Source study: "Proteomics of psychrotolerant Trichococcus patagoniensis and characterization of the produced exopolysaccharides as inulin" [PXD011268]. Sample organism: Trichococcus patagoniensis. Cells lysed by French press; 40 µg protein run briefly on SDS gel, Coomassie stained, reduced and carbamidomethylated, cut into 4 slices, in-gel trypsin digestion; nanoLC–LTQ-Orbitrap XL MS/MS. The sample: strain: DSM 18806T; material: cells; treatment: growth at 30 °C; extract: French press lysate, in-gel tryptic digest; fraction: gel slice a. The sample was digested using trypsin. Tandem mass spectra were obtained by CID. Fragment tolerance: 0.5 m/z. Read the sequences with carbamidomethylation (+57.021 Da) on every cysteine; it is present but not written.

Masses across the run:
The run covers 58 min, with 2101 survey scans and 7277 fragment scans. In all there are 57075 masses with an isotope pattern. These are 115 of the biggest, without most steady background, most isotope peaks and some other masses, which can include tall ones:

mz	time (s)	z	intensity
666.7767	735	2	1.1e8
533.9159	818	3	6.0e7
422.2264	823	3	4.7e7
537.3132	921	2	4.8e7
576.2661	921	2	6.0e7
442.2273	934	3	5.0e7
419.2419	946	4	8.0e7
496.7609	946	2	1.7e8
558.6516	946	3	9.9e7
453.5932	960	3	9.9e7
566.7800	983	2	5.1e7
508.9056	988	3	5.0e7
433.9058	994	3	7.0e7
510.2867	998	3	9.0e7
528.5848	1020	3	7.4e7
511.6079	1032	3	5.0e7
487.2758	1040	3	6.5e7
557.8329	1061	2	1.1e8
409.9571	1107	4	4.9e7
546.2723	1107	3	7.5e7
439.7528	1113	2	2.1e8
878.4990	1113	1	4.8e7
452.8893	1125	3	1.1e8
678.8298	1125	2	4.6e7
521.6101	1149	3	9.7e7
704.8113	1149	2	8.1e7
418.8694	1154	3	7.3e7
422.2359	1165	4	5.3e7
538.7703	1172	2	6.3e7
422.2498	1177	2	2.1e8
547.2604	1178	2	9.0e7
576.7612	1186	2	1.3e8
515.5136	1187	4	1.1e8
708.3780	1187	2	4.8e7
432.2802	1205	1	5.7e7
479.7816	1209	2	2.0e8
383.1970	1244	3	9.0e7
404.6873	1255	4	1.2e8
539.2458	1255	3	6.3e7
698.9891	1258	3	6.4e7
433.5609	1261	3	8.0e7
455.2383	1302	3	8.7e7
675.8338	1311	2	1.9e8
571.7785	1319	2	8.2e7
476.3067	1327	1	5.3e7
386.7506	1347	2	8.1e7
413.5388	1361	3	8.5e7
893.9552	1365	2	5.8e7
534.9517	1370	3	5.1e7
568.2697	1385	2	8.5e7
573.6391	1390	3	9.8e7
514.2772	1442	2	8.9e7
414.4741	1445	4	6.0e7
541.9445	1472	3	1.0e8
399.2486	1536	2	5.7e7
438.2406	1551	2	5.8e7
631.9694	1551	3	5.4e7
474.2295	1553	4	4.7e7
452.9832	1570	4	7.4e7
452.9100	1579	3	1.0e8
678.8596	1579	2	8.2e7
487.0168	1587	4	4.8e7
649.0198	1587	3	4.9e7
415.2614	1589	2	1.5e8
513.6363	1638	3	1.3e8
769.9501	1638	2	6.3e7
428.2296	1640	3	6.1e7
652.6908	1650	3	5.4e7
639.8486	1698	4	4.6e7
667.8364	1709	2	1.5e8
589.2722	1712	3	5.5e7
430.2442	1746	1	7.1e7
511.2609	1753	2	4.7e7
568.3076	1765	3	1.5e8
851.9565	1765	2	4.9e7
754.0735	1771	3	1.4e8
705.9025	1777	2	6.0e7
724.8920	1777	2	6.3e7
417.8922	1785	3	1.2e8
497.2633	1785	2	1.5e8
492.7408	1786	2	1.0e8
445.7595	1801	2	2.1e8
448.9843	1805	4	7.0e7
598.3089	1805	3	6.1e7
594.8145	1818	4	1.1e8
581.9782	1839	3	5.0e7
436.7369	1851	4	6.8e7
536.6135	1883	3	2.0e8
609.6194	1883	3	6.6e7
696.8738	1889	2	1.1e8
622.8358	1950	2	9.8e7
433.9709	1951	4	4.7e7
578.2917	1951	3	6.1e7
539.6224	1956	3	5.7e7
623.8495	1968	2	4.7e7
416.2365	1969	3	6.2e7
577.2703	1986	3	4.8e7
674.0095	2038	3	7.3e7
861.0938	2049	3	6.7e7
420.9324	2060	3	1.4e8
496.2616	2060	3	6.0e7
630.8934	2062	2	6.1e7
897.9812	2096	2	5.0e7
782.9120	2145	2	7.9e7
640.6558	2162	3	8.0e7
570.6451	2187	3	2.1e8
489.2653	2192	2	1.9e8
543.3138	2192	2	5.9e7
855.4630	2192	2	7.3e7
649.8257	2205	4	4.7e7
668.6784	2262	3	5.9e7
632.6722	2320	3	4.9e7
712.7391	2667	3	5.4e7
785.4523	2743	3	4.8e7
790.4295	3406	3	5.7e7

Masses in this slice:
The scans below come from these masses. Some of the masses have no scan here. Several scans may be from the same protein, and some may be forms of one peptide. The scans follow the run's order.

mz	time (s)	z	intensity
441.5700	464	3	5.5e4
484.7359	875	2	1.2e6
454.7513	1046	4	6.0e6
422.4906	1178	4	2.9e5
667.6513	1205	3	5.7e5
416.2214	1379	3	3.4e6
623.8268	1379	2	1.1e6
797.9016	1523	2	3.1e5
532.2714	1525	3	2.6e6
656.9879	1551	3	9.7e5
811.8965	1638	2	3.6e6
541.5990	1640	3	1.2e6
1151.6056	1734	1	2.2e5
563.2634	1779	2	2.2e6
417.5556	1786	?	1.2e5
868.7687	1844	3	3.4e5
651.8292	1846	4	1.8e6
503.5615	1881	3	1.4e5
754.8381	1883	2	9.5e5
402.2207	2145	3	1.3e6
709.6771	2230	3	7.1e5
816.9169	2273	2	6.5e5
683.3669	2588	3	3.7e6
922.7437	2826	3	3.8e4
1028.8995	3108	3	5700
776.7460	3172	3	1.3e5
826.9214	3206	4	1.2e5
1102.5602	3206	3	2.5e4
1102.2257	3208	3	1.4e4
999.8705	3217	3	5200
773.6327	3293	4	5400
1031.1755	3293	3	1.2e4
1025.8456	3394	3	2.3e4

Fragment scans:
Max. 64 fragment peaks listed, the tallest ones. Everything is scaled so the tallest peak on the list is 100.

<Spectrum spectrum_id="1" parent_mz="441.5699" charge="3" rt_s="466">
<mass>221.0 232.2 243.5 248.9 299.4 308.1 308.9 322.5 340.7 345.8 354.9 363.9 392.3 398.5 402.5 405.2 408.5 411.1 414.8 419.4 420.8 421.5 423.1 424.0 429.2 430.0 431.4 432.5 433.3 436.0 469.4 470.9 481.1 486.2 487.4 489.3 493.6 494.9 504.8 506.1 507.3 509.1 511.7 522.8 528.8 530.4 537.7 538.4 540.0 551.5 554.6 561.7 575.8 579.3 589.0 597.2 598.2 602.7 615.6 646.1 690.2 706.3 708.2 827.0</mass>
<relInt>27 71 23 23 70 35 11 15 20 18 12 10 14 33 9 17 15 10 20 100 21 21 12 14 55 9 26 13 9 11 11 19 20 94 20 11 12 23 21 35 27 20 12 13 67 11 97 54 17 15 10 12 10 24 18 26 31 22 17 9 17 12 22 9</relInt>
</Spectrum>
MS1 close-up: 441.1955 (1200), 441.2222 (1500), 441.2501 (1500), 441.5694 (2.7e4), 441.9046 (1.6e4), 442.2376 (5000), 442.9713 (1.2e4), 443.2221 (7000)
First choice: TFKTTEEGGKPK
Confidence: confident, 99%
What each peak is: 419.4 b7++; 537.7 y10++; 486.2 y5; 429.2 y4; 308.1 y6++; 221.0 a2; 579.3 b5; 708.2 b6; 487.4 y5 isotope; 589.0 b11++; 690.2 b6-H2O; 423.1 y8++

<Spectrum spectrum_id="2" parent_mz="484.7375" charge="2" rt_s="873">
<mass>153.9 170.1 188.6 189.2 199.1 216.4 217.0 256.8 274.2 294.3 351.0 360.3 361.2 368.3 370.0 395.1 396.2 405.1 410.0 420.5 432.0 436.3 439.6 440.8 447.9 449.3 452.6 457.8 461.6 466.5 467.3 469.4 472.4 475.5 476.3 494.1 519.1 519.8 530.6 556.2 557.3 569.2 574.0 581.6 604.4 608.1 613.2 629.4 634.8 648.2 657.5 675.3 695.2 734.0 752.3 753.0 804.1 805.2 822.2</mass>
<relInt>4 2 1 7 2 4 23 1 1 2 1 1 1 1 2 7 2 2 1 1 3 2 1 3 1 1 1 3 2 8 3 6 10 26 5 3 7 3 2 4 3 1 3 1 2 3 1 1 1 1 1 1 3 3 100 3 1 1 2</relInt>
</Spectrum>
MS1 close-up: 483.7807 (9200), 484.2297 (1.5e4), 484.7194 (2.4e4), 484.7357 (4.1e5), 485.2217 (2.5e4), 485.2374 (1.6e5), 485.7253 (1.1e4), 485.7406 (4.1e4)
First choice: SEGSNVTFK
Confidence: confident, 99%
What each peak is: 752.3 y7; 475.5 precursor-H2O++; 217.0 b2; 395.1 y3; 556.2 b6-H2O; 695.2 y6; 494.1 y4; 608.1 y5; 574.0 b6; 396.2 y3 isotope

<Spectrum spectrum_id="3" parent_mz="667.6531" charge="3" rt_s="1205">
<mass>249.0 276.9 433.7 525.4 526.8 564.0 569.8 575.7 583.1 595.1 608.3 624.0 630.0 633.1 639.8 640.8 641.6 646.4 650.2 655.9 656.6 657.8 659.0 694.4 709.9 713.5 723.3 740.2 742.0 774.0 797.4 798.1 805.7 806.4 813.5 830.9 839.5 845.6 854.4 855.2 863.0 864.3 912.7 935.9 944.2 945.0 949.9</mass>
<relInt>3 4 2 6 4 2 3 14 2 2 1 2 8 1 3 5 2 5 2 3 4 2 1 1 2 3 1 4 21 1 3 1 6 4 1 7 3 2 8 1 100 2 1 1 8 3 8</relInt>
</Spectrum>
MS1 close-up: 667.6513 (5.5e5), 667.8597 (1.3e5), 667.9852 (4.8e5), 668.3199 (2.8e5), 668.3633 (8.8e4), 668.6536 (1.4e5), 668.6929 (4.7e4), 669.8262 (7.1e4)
First choice: LYNQGM(ox)ILGENNEKM(ox)SK
Confidence: confident, 99%
What each peak is: 863.0 y15++; 742.0 y13++; 575.7 y15+++; 944.2 y16++; 526.8 y9++; 639.8 y11++; 713.5 y12++

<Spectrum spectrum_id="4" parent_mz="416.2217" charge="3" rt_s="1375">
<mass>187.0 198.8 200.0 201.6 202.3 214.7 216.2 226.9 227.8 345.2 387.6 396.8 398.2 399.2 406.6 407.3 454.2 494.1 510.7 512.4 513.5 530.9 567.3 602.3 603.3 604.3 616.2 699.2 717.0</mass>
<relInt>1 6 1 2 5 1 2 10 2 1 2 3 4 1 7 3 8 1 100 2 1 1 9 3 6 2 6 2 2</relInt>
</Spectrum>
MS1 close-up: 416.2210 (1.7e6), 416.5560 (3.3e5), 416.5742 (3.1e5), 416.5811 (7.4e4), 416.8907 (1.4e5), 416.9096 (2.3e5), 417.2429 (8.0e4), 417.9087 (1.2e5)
First choice: LLLDENDKMR
Confidence: probable, 90%
What each peak is: 510.7 y8++; 226.9 b2; 567.3 y9++; 454.2 y7++; 398.2 b7-H2O++; 396.8 y6++; 407.3 b7++

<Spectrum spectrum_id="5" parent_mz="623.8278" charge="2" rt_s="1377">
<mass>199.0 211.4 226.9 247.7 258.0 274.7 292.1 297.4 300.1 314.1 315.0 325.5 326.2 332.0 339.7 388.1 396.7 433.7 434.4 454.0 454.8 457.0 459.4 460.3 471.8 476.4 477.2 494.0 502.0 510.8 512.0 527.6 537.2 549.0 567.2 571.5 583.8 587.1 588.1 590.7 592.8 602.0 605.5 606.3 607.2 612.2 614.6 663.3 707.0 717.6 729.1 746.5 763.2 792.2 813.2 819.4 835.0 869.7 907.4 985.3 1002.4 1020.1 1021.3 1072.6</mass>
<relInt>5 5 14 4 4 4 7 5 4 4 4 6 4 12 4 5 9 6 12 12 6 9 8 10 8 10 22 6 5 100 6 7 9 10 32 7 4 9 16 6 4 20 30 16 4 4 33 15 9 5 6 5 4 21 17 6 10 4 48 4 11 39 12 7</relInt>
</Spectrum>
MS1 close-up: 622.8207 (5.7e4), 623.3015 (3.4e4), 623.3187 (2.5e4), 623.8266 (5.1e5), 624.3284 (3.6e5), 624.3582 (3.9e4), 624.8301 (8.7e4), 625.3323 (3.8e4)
The same neutral mass as scan 4, at another charge and at about the same time. Recurring here: that scan's b2, y6++, y7++, y8++ and y9++.
First choice: LLLDENDKMR
Confidence: confident, 99%
What each peak is: 510.8 y8++; 907.4 y7; 1020.1 y8; 614.6 precursor-H2O++; 567.2 y9++; 792.2 y6; 813.2 b7; 663.3 y5; 226.9 b2; 332.0 y5++; 454.0 y7++; 1021.3 y8 isotope; 1002.4 y8-H2O; 549.0 y4; 396.7 y6++; 199.0 a2

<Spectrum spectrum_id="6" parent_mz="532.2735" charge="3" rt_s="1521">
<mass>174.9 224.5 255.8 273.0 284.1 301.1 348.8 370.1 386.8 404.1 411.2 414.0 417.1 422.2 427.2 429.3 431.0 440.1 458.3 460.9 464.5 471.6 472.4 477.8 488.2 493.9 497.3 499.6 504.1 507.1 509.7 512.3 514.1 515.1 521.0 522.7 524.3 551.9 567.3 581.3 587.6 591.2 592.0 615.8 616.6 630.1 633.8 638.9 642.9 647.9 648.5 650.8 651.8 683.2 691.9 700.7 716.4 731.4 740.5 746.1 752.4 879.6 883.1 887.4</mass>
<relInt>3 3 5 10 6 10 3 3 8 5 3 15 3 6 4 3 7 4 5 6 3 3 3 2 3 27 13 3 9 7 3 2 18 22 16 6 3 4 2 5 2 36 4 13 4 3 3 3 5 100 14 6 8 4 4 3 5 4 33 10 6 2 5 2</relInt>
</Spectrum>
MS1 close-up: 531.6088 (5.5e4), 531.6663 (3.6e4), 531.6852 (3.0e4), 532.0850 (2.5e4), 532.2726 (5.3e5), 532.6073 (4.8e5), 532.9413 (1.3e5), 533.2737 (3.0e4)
First choice: NWIGRSEGSNVTFK
Confidence: probable, 90%
What each peak is: 647.9 y12++; 591.2 y11++; 740.5 y13++; 414.0 b3; 301.1 b2; 273.0 a2; 651.8 b12++; 752.4 y7

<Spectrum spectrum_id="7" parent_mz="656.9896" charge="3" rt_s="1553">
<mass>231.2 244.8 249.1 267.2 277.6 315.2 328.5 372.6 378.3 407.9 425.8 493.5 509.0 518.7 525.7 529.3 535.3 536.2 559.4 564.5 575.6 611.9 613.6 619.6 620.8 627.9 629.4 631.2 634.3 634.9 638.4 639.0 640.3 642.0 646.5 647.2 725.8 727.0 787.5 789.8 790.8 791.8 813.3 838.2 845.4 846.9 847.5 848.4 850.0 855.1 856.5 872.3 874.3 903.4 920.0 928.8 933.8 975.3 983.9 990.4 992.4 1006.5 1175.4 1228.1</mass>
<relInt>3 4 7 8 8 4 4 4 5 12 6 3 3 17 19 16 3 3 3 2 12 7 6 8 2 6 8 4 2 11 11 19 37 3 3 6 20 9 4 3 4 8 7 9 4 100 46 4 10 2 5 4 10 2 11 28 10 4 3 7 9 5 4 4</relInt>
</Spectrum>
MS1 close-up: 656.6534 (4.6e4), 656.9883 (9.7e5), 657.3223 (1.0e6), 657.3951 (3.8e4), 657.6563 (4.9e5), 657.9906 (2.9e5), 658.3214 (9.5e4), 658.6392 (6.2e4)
First choice: LYNQGMILGENNEKMSK
Confidence: confident, 99%
What each peak is: 846.9 y15++; 928.8 y16++; 575.6 y10++; 933.8 b8; 838.2 y15-H2O++; 277.6 b2; 493.5 y4

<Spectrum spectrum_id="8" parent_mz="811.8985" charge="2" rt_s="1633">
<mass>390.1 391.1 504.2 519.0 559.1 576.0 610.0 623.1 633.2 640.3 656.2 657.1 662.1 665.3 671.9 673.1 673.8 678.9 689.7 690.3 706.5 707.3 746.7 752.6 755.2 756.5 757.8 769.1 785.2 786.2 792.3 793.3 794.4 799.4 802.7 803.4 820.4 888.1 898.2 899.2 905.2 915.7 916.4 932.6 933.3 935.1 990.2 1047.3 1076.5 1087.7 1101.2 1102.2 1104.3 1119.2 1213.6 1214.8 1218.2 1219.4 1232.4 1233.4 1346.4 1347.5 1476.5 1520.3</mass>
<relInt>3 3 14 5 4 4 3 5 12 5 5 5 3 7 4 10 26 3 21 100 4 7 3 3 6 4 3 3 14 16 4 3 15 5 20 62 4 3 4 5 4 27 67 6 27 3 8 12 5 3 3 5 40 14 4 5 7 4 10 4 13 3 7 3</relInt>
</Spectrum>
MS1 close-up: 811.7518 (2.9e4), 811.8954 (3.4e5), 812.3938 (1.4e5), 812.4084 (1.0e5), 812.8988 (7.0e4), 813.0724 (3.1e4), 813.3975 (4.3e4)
First choice: LYNQGMILGENNEK
Confidence: confident, 99%
What each peak is: 690.3 y6; 916.4 y8; 1104.3 y10; 933.3 b8; 673.8 y12++; 802.7 precursor-H2O++; 786.2 y7-NH3; 785.2 y7-H2O; 1119.2 b10; 504.2 y4; 1346.4 y12; 1047.3 y9; 633.2 y5; 673.1 y6-NH3; 1232.4 y11; 990.2 b9; 707.3 b6; 1476.5 b13; 755.2 y13++; 519.0 b4; 899.2 y8-NH3; 898.2 y8-H2O; 792.3 a7; 559.1 b5-NH3; 820.4 b7; 576.0 b5; 390.1 y3; 1101.2 b10-H2O

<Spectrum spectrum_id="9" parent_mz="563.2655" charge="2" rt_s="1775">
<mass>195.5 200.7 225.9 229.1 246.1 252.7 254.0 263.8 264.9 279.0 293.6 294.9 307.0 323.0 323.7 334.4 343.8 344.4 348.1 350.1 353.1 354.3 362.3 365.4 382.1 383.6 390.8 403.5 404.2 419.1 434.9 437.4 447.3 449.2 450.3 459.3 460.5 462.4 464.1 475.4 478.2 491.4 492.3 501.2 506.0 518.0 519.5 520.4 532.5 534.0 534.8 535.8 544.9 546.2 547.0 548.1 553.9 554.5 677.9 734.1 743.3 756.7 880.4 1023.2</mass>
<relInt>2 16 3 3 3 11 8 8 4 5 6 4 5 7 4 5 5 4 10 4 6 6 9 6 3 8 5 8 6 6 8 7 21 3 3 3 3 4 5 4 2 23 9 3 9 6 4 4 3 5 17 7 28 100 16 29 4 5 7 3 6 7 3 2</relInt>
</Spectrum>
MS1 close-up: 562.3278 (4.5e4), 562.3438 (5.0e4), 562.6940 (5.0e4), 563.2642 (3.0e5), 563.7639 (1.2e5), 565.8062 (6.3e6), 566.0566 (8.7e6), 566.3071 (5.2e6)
First choice: not identified

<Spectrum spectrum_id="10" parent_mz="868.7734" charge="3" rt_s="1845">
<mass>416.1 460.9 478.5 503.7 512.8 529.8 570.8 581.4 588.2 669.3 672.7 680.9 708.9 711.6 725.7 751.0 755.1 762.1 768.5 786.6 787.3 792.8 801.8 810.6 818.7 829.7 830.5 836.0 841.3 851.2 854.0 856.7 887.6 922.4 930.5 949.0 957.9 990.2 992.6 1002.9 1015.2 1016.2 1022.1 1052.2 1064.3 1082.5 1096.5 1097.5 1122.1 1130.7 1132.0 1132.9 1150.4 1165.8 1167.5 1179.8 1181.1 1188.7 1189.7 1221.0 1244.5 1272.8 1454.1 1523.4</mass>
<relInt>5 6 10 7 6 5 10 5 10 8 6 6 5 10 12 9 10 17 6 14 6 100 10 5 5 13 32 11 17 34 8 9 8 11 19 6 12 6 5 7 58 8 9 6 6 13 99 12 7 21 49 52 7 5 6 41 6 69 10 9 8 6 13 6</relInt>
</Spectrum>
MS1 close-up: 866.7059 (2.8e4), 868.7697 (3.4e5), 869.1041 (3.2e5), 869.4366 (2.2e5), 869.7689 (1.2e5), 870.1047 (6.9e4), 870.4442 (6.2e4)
First choice: VELAYNAIAHGEGEKFESAQDVVK
Confidence: confident, 99%
What each peak is: 792.8 y22+++; 1096.5 y20++; 1188.7 y22++; 1015.2 y19++; 1132.0 y21++; 1179.8 b22++ or y22-H2O++; 830.5 y15++; 1130.7 b21++; 762.1 y14++; 1082.5 b10; 957.9 y18++; 922.4 y17++; 836.0 y23+++; 755.1 y21+++; 588.2 y5; 1221.0 b23-H2O++ or b23-NH3++; 669.3 y12++; 1150.4 y10; 949.0 y18-H2O++

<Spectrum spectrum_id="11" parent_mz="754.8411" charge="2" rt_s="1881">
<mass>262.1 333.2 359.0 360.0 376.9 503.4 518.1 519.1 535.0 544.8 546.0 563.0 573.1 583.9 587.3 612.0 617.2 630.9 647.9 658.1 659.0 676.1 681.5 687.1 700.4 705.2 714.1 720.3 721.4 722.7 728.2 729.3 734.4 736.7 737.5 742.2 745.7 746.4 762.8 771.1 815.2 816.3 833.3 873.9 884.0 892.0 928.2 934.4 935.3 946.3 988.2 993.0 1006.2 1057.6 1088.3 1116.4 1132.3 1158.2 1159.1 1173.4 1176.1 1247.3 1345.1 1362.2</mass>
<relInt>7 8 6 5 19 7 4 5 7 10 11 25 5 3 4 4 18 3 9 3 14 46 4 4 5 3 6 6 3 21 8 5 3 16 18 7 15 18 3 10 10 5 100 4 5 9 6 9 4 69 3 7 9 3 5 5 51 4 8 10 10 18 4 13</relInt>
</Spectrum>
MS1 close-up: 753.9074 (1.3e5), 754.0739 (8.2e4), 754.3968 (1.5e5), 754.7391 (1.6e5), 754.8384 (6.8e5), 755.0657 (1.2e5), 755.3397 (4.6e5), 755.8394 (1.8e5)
First choice: M(ox)NDWLSENGLGEK
Confidence: confident, 99%
What each peak is: 833.3 y8; 946.3 y9; 1132.3 y10; 676.1 b5; 563.0 b4; 376.9 b3; 1247.3 y11; 617.2 y6; 745.7 precursor-H2O++; 659.0 b5-NH3; 546.0 b4-NH3; 815.2 y8-H2O; 1006.2 b8; 728.2 y7-H2O; 535.0 a4; 359.0 b3-H2O; 729.3 y7-H2O isotope; 988.2 b8-H2O; 658.1 b5-H2O

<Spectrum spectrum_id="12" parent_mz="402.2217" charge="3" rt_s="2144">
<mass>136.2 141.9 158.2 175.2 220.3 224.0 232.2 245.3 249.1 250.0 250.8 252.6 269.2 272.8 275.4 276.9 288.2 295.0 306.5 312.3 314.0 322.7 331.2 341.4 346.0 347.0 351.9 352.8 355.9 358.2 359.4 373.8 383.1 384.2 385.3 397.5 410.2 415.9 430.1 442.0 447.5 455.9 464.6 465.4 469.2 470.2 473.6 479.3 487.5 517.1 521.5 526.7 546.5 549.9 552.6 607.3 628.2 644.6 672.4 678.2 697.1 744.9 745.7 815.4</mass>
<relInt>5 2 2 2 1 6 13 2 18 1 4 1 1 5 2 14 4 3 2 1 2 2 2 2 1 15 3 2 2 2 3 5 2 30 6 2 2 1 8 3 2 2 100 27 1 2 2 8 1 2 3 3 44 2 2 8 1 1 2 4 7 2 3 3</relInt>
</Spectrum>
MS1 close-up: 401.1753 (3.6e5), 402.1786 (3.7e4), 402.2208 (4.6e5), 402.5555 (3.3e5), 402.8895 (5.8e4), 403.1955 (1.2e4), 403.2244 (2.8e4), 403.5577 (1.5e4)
First choice: LYLHAFLDGR
Confidence: likely, 80%
Also possible: IYLHAFLDGR (unlikely, 15%)
The sequence fits with Ile and with Leu.
What each peak is (first sequence): 464.6 y8++; 546.5 y9++; 249.1 a2; 347.0 y3; 276.9 b2; 232.2 y2; 607.3 y5; 136.2 immonium Y; 678.2 y6; 815.4 y7

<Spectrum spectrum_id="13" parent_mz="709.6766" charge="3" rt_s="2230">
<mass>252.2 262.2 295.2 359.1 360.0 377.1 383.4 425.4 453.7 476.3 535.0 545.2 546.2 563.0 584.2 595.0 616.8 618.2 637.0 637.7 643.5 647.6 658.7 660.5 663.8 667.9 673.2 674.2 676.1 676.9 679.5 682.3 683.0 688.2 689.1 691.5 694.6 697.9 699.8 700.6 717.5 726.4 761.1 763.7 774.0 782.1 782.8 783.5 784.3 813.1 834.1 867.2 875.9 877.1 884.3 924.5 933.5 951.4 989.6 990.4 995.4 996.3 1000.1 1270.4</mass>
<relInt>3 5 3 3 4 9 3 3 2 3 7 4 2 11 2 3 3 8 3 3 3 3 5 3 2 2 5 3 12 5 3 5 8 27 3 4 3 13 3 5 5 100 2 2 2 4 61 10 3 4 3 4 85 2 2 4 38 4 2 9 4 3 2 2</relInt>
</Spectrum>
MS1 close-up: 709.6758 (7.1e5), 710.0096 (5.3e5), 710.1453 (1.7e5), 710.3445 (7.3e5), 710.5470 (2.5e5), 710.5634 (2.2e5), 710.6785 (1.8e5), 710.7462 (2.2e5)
Compared with scan 11, the neutral mass is about 618.34 Da heavier. The peaks in common include that scan's b3, b4 and b5.
First choice: M(ox)NDWLSENGLGEKVISYR
Confidence: confident, 99%
What each peak is: 726.4 y13++; 875.9 y15++; 782.8 y14++; 933.5 y16++; 676.1 b5; 563.0 b4; 990.4 y17++; 377.1 b3; 618.2 y11++; 360.0 b3-NH3; 951.4 y8

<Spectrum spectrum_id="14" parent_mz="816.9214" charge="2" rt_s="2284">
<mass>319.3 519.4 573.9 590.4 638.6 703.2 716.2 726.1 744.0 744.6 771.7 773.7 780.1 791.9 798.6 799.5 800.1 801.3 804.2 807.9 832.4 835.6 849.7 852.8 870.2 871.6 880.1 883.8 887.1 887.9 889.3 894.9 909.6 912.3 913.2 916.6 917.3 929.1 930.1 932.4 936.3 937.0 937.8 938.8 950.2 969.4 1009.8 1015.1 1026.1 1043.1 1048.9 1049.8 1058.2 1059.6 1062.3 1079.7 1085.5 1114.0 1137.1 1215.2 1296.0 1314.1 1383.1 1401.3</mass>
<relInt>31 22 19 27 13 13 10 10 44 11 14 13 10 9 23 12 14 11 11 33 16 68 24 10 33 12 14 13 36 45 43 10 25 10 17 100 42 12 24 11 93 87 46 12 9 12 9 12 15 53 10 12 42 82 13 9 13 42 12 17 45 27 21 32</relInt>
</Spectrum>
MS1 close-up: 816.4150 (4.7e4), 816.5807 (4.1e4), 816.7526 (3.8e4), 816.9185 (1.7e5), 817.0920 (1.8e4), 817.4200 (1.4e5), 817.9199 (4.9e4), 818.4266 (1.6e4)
First choice: AMEEIGLGEIATVSGR
Confidence: confident, 99%
What each peak is: 1059.6 y11; 1043.1 b10; 744.0 b7; 889.3 y9; 807.9 precursor-H2O++; 1401.3 b14; 930.1 b9; 573.9 b5; 1215.2 b12; 832.4 y8; 703.2 y7; 726.1 b7-H2O; 912.3 b9-H2O

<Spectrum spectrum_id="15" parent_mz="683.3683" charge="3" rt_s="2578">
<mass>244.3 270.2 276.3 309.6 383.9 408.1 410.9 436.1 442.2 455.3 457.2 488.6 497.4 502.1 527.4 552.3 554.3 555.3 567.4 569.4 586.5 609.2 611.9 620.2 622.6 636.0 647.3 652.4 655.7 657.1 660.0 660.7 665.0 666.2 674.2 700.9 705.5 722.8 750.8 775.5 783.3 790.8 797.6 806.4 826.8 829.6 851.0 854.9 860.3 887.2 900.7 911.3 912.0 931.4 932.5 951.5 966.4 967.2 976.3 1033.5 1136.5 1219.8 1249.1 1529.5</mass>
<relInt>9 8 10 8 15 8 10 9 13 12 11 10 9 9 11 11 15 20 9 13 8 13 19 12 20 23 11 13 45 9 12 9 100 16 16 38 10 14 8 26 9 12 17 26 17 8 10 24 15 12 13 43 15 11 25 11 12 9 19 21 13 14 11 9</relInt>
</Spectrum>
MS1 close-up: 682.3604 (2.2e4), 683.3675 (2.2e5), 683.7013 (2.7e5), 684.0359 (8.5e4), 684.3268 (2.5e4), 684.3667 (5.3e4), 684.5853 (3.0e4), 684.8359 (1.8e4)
First choice: unassigned

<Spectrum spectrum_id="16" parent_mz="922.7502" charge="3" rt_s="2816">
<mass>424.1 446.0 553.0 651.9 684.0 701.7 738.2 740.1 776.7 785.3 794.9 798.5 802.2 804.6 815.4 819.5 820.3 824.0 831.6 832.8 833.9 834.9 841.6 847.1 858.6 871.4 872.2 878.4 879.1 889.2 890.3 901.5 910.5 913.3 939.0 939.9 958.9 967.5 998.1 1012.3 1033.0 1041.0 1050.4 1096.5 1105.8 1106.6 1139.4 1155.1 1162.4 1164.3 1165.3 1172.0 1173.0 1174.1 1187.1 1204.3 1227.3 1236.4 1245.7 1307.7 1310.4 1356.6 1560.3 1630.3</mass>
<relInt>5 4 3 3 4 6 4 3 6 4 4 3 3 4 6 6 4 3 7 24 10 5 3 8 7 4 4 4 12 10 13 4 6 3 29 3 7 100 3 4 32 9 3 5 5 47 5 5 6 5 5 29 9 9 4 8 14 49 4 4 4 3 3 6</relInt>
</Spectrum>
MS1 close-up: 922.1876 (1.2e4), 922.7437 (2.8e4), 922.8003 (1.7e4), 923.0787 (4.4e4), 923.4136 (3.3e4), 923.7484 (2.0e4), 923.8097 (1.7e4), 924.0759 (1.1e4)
First choice: MYEMFMGPLDASSTWSEGGIEGSRK
Confidence: probable, 90%
What each peak is: 967.5 y19++; 1236.4 y23++; 1106.6 y21++; 1033.0 y20++; 939.0 y18++; 1172.0 y22++; 890.3 b7; 879.1 y24+++; 815.4 b6-H2O; 424.1 b3

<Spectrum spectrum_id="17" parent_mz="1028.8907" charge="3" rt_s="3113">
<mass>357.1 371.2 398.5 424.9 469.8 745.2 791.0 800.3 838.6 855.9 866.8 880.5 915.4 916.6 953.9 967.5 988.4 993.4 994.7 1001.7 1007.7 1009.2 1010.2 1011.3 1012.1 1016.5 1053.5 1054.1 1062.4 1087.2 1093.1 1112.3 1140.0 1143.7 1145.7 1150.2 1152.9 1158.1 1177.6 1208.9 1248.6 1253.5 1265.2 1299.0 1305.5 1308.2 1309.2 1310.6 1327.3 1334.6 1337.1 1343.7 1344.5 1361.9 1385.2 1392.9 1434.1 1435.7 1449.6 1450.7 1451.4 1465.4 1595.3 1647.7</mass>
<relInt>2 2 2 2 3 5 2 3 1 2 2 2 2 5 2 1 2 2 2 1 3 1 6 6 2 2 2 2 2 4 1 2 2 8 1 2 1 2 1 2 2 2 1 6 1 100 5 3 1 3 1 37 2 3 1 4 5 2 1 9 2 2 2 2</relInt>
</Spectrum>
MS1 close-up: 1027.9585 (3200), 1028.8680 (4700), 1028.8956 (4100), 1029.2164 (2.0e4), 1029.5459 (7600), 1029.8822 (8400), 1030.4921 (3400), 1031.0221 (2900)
First choice: LADVAPTMLDLLNVEKPAEM(ox)TGESLIVKA
Confidence: probable, 90%
What each peak is: 1308.2 y24++; 1343.7 y25++; 1450.7 y27++; 1143.7 y21++; 1434.1 b27++; 745.2 y14++; 916.6 y17++; 1087.2 y20++; 1361.9 y13; 1334.6 y25-H2O++

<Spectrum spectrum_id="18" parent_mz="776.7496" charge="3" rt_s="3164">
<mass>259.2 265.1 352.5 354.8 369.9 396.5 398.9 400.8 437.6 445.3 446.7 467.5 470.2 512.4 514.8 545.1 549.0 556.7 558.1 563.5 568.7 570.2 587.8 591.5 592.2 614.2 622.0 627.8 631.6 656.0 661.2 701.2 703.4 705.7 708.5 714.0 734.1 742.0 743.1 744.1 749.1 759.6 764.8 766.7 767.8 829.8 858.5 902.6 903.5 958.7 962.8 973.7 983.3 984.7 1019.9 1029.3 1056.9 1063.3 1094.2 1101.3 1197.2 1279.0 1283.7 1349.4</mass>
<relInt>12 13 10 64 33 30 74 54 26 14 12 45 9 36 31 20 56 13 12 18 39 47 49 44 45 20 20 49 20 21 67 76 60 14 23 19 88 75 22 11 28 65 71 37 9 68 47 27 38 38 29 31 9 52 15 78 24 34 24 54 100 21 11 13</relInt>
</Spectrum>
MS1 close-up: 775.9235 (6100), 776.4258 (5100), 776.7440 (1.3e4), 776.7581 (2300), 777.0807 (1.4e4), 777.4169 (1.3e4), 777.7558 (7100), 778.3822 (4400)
First choice: TTKDLDTVVKNLPAEQEEIGK
Confidence: unlikely, 30%
Also possible: EKGLAPFAEWLLAGPTGGSVEAK (unlikely, 5%); another sequence or form (likely, 65%)
More than one sequence is compatible with the scan.
What each peak is (first sequence): 703.4 y6; 903.5 y8; 1063.3 b19++ or y19++; 973.7 b9; 749.1 b14++; 656.0 b12-H2O++; 614.2 y11++; 352.5 y6++

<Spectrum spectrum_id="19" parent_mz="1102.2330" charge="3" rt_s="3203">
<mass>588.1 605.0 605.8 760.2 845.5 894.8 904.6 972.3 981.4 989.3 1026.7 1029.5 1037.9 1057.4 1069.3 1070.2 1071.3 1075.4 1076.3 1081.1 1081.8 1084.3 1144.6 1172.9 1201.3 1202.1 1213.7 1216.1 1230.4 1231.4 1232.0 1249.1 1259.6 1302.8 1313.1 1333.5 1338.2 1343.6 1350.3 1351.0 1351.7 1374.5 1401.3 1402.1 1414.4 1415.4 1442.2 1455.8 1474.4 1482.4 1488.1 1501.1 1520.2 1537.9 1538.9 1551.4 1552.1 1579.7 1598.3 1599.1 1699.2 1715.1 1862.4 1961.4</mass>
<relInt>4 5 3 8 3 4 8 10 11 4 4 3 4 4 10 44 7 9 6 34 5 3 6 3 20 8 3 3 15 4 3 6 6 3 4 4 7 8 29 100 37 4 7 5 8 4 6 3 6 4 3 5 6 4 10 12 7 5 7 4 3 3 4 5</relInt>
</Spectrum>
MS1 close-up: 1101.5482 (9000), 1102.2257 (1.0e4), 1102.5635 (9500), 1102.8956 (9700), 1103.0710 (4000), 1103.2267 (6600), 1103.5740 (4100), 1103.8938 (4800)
First choice: TKEM(ox)VPSDISNDEMIALALGNSVIKEGIEGK
Confidence: confident, 99%
What each peak is: 1351.0 y26++; 1201.3 b11-NH3 or y23++; 1230.4 y12; 1551.4 b29++; 981.4 b18++; 972.3 y9; 1343.6 y13; 760.2 y7; 1144.6 y22++; 1579.7 b30++; 605.0 b5; 1037.9 b19++; 1333.5 b12; 588.1 b5-NH3; 1231.4 y12 isotope; 989.3 a9

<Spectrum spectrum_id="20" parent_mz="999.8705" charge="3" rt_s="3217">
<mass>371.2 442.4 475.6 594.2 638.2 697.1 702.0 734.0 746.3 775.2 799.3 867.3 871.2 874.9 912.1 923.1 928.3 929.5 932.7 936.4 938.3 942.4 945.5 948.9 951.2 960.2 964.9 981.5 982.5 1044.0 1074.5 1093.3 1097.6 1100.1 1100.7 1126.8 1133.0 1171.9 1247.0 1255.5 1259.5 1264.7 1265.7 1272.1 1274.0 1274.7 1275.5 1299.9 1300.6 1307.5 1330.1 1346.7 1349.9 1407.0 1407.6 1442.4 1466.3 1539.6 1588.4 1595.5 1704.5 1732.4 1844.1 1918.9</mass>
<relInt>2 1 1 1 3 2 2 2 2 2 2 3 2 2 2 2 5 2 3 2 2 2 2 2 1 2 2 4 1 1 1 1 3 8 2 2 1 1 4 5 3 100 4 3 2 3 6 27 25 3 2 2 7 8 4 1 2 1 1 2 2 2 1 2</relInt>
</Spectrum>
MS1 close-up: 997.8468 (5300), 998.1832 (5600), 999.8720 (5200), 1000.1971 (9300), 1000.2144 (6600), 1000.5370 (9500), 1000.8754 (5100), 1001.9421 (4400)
Relative to scan 17, the neutral mass is about 87.06 Da lighter. Moved by the same mass, divided by the ion's charge: scan 17's y13 to 1274.7 (y12 here), y21++ to 1100.1 (y20++ here), y24++ to 1264.7 (y23++ here), y25++ to 1299.9 (y24++ here), y27++ to 1407.0 (y26++ here).
First choice: LADVAPTMLDLLNVEKPAEMTGESLIVK
Confidence: probable, 90%
What each peak is: 1264.7 y23++; 1299.9 y24++; 1407.0 y26++; 1100.1 y20++; 867.3 y24+++; 1274.7 y12; 638.2 y12++; 799.3 b8

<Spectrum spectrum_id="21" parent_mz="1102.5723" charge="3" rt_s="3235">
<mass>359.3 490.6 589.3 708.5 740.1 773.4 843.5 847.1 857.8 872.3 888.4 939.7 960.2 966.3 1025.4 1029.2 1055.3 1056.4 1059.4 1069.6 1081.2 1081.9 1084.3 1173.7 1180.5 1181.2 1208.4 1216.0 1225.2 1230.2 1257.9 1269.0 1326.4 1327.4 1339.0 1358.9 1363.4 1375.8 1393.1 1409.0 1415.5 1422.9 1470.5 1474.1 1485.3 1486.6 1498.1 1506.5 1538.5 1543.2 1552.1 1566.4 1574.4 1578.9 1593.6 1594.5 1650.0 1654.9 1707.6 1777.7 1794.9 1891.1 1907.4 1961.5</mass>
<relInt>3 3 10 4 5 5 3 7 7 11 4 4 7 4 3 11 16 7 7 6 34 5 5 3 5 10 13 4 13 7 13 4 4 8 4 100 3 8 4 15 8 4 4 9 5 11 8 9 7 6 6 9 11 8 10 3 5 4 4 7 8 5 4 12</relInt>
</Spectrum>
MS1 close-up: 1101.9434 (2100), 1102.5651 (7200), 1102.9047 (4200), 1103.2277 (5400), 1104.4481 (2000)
First choice: TKEMVPSDISNDEM(ox)IALALGNSVIKEGIEGK as its M+1 isotope
Confidence: possible, 50%
Also possible: TKEMVPSDISNDEM(ox)IALALGN(deam)SVIKEGIEGK (unlikely, 30%); another sequence or form (unlikely, 20%)
Either deamidation, or the instrument picked a heavier isotope.
What each peak is (first sequence): 1358.9 y26++; 1257.9 y24-H2O++ or y24-NH3++; 1486.6 b28++; 589.3 b5; 1593.6 b14; 1474.1 y28++; 1538.5 y29++; 1059.4 y10; 1777.7 b16; 773.4 b7; 888.4 b8; 1594.5 b14 isotope; 359.3 b3; 1173.7 y11

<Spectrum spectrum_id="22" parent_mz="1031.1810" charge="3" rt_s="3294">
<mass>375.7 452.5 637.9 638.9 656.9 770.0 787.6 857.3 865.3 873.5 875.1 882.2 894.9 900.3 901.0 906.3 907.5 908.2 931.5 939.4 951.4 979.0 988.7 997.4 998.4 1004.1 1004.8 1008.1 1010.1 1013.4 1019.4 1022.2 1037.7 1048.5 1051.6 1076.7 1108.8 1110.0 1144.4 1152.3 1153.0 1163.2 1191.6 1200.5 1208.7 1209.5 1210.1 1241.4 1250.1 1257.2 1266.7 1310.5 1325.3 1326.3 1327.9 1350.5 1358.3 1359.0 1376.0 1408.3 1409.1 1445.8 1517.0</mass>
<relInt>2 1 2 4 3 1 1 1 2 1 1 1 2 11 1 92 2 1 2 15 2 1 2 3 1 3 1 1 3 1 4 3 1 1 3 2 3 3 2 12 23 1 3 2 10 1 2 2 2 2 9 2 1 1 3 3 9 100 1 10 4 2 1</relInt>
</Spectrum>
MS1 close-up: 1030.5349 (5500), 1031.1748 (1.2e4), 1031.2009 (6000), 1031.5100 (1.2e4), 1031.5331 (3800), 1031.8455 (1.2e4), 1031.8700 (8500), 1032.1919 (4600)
First choice: EM(ox)VPSDISNDEM(ox)IALALGNSVIKEGIEGK
Confidence: probable, 90%
What each peak is: 1359.0 y26++; 906.3 y26+++; 1153.0 y22++; 939.4 y27+++; 900.3 y26-H2O+++; 1408.3 y27++; 1266.7 y24++; 1051.6 b20-H2O++; 1310.5 y25++

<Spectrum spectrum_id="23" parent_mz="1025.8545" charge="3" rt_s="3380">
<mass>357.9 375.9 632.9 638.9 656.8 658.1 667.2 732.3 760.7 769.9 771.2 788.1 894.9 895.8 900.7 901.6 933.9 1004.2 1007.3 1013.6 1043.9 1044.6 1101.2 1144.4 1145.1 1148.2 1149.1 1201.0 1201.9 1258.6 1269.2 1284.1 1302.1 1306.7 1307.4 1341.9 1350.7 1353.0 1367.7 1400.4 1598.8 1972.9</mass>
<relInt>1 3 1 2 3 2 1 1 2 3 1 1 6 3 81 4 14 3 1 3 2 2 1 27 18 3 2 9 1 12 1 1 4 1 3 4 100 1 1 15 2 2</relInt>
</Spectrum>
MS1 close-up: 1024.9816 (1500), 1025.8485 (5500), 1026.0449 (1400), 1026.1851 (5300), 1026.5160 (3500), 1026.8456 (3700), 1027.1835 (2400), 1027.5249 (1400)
Against scan 22, the neutral mass is about 15.98 Da lighter. Shifted by that mass, divided by the ion's charge: that scan's y24++ to 1258.6, y25++ to 1302.1, y26++ to 1350.7, y26+++ to 900.7, y27++ to 1400.4.
First choice: EM(ox)VPSDISNDEMIALALGNSVIKEGIEGK
Confidence: probable, 90%
What each peak is: 1350.7 y26++; 900.7 y26+++; 1144.4 y22++; 1400.4 y27++; 933.9 y27+++; 1258.6 y24++; 1201.0 y23++; 894.9 y26-H2O+++; 1341.9 y26-H2O++; 1302.1 y25++; 375.9 b3; 1598.8 y16

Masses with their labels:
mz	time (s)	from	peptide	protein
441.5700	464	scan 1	TFKTTEEGGKPK	leuS
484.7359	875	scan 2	SEGSNVTFK	leuS
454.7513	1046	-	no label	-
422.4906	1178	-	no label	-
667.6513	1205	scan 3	LYNQGM(ox)ILGENNEKM(ox)SK	leuS
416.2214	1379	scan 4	LLLDENDKMR	leuS
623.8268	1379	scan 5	LLLDENDKMR	leuS
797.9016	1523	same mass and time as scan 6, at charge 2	NWIGRSEGSNVTFK	leuS
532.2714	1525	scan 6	NWIGRSEGSNVTFK	leuS
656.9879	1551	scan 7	LYNQGMILGENNEKMSK	leuS
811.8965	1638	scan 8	LYNQGMILGENNEK	leuS
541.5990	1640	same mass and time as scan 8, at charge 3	LYNQGMILGENNEK	leuS
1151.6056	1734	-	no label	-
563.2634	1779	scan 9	no label	-
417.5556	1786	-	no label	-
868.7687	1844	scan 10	VELAYNAIAHGEGEKFESAQDVVK	gpmI
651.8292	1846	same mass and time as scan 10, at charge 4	VELAYNAIAHGEGEKFESAQDVVK	gpmI
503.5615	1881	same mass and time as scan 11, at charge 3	M(ox)NDWLSENGLGEK	leuS
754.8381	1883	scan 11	M(ox)NDWLSENGLGEK	leuS
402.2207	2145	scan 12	LYLHAFLDGR (I or L uncertain)	gpmI
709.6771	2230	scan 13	M(ox)NDWLSENGLGEKVISYR	leuS
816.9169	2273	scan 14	AMEEIGLGEIATVSGR	gpmI
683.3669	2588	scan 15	no label	-
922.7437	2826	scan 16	MYEMFMGPLDASSTWSEGGIEGSRK	leuS
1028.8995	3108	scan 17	LADVAPTMLDLLNVEKPAEM(ox)TGESLIVKA	gpmI
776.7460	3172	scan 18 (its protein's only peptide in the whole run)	TTKDLDTVVKNLPAEQEEIGK (only a guess)	Nucleotidyltransferase AbiEii toxin of type IV toxin-antitoxin system (A0A2T5IQ69), if the peptide is right (rests on one peptide)
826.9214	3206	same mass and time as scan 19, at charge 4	TKEM(ox)VPSDISNDEMIALALGNSVIKEGIEGK	leuS
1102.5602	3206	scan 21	TKEMVPSDISNDEM(ox)IALALGNSVIKEGIEGK as its M+1 isotope (uncertain)	leuS
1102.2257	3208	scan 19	TKEM(ox)VPSDISNDEMIALALGNSVIKEGIEGK	leuS
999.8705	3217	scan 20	LADVAPTMLDLLNVEKPAEMTGESLIVK	gpmI
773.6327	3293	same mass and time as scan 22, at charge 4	EM(ox)VPSDISNDEM(ox)IALALGNSVIKEGIEGK	leuS
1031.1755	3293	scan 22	EM(ox)VPSDISNDEM(ox)IALALGNSVIKEGIEGK	leuS
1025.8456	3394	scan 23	EM(ox)VPSDISNDEMIALALGNSVIKEGIEGK	leuS

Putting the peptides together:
- Scans 1, 2, 3, 4, 5, 6, 7, 8, 11, 13, 16, 19, 21, 22 and 23: 11 peptides of Leucine--tRNA ligase (leuS, A0A2T5IKM5). These scans cover residues 21-32, 220-233, 394-411, 563-579, 601-625, 633-642 and 756-786 of its 804 residues.
- Scans 10, 12, 14, 17 and 20: 5 peptides of 2,3-bisphosphoglycerate-independent phosphoglycerate mutase (gpmI, A0A2T5IN72). These scans cover residues 144-153, 170-185, 198-221 and 482-510 of its 510 residues.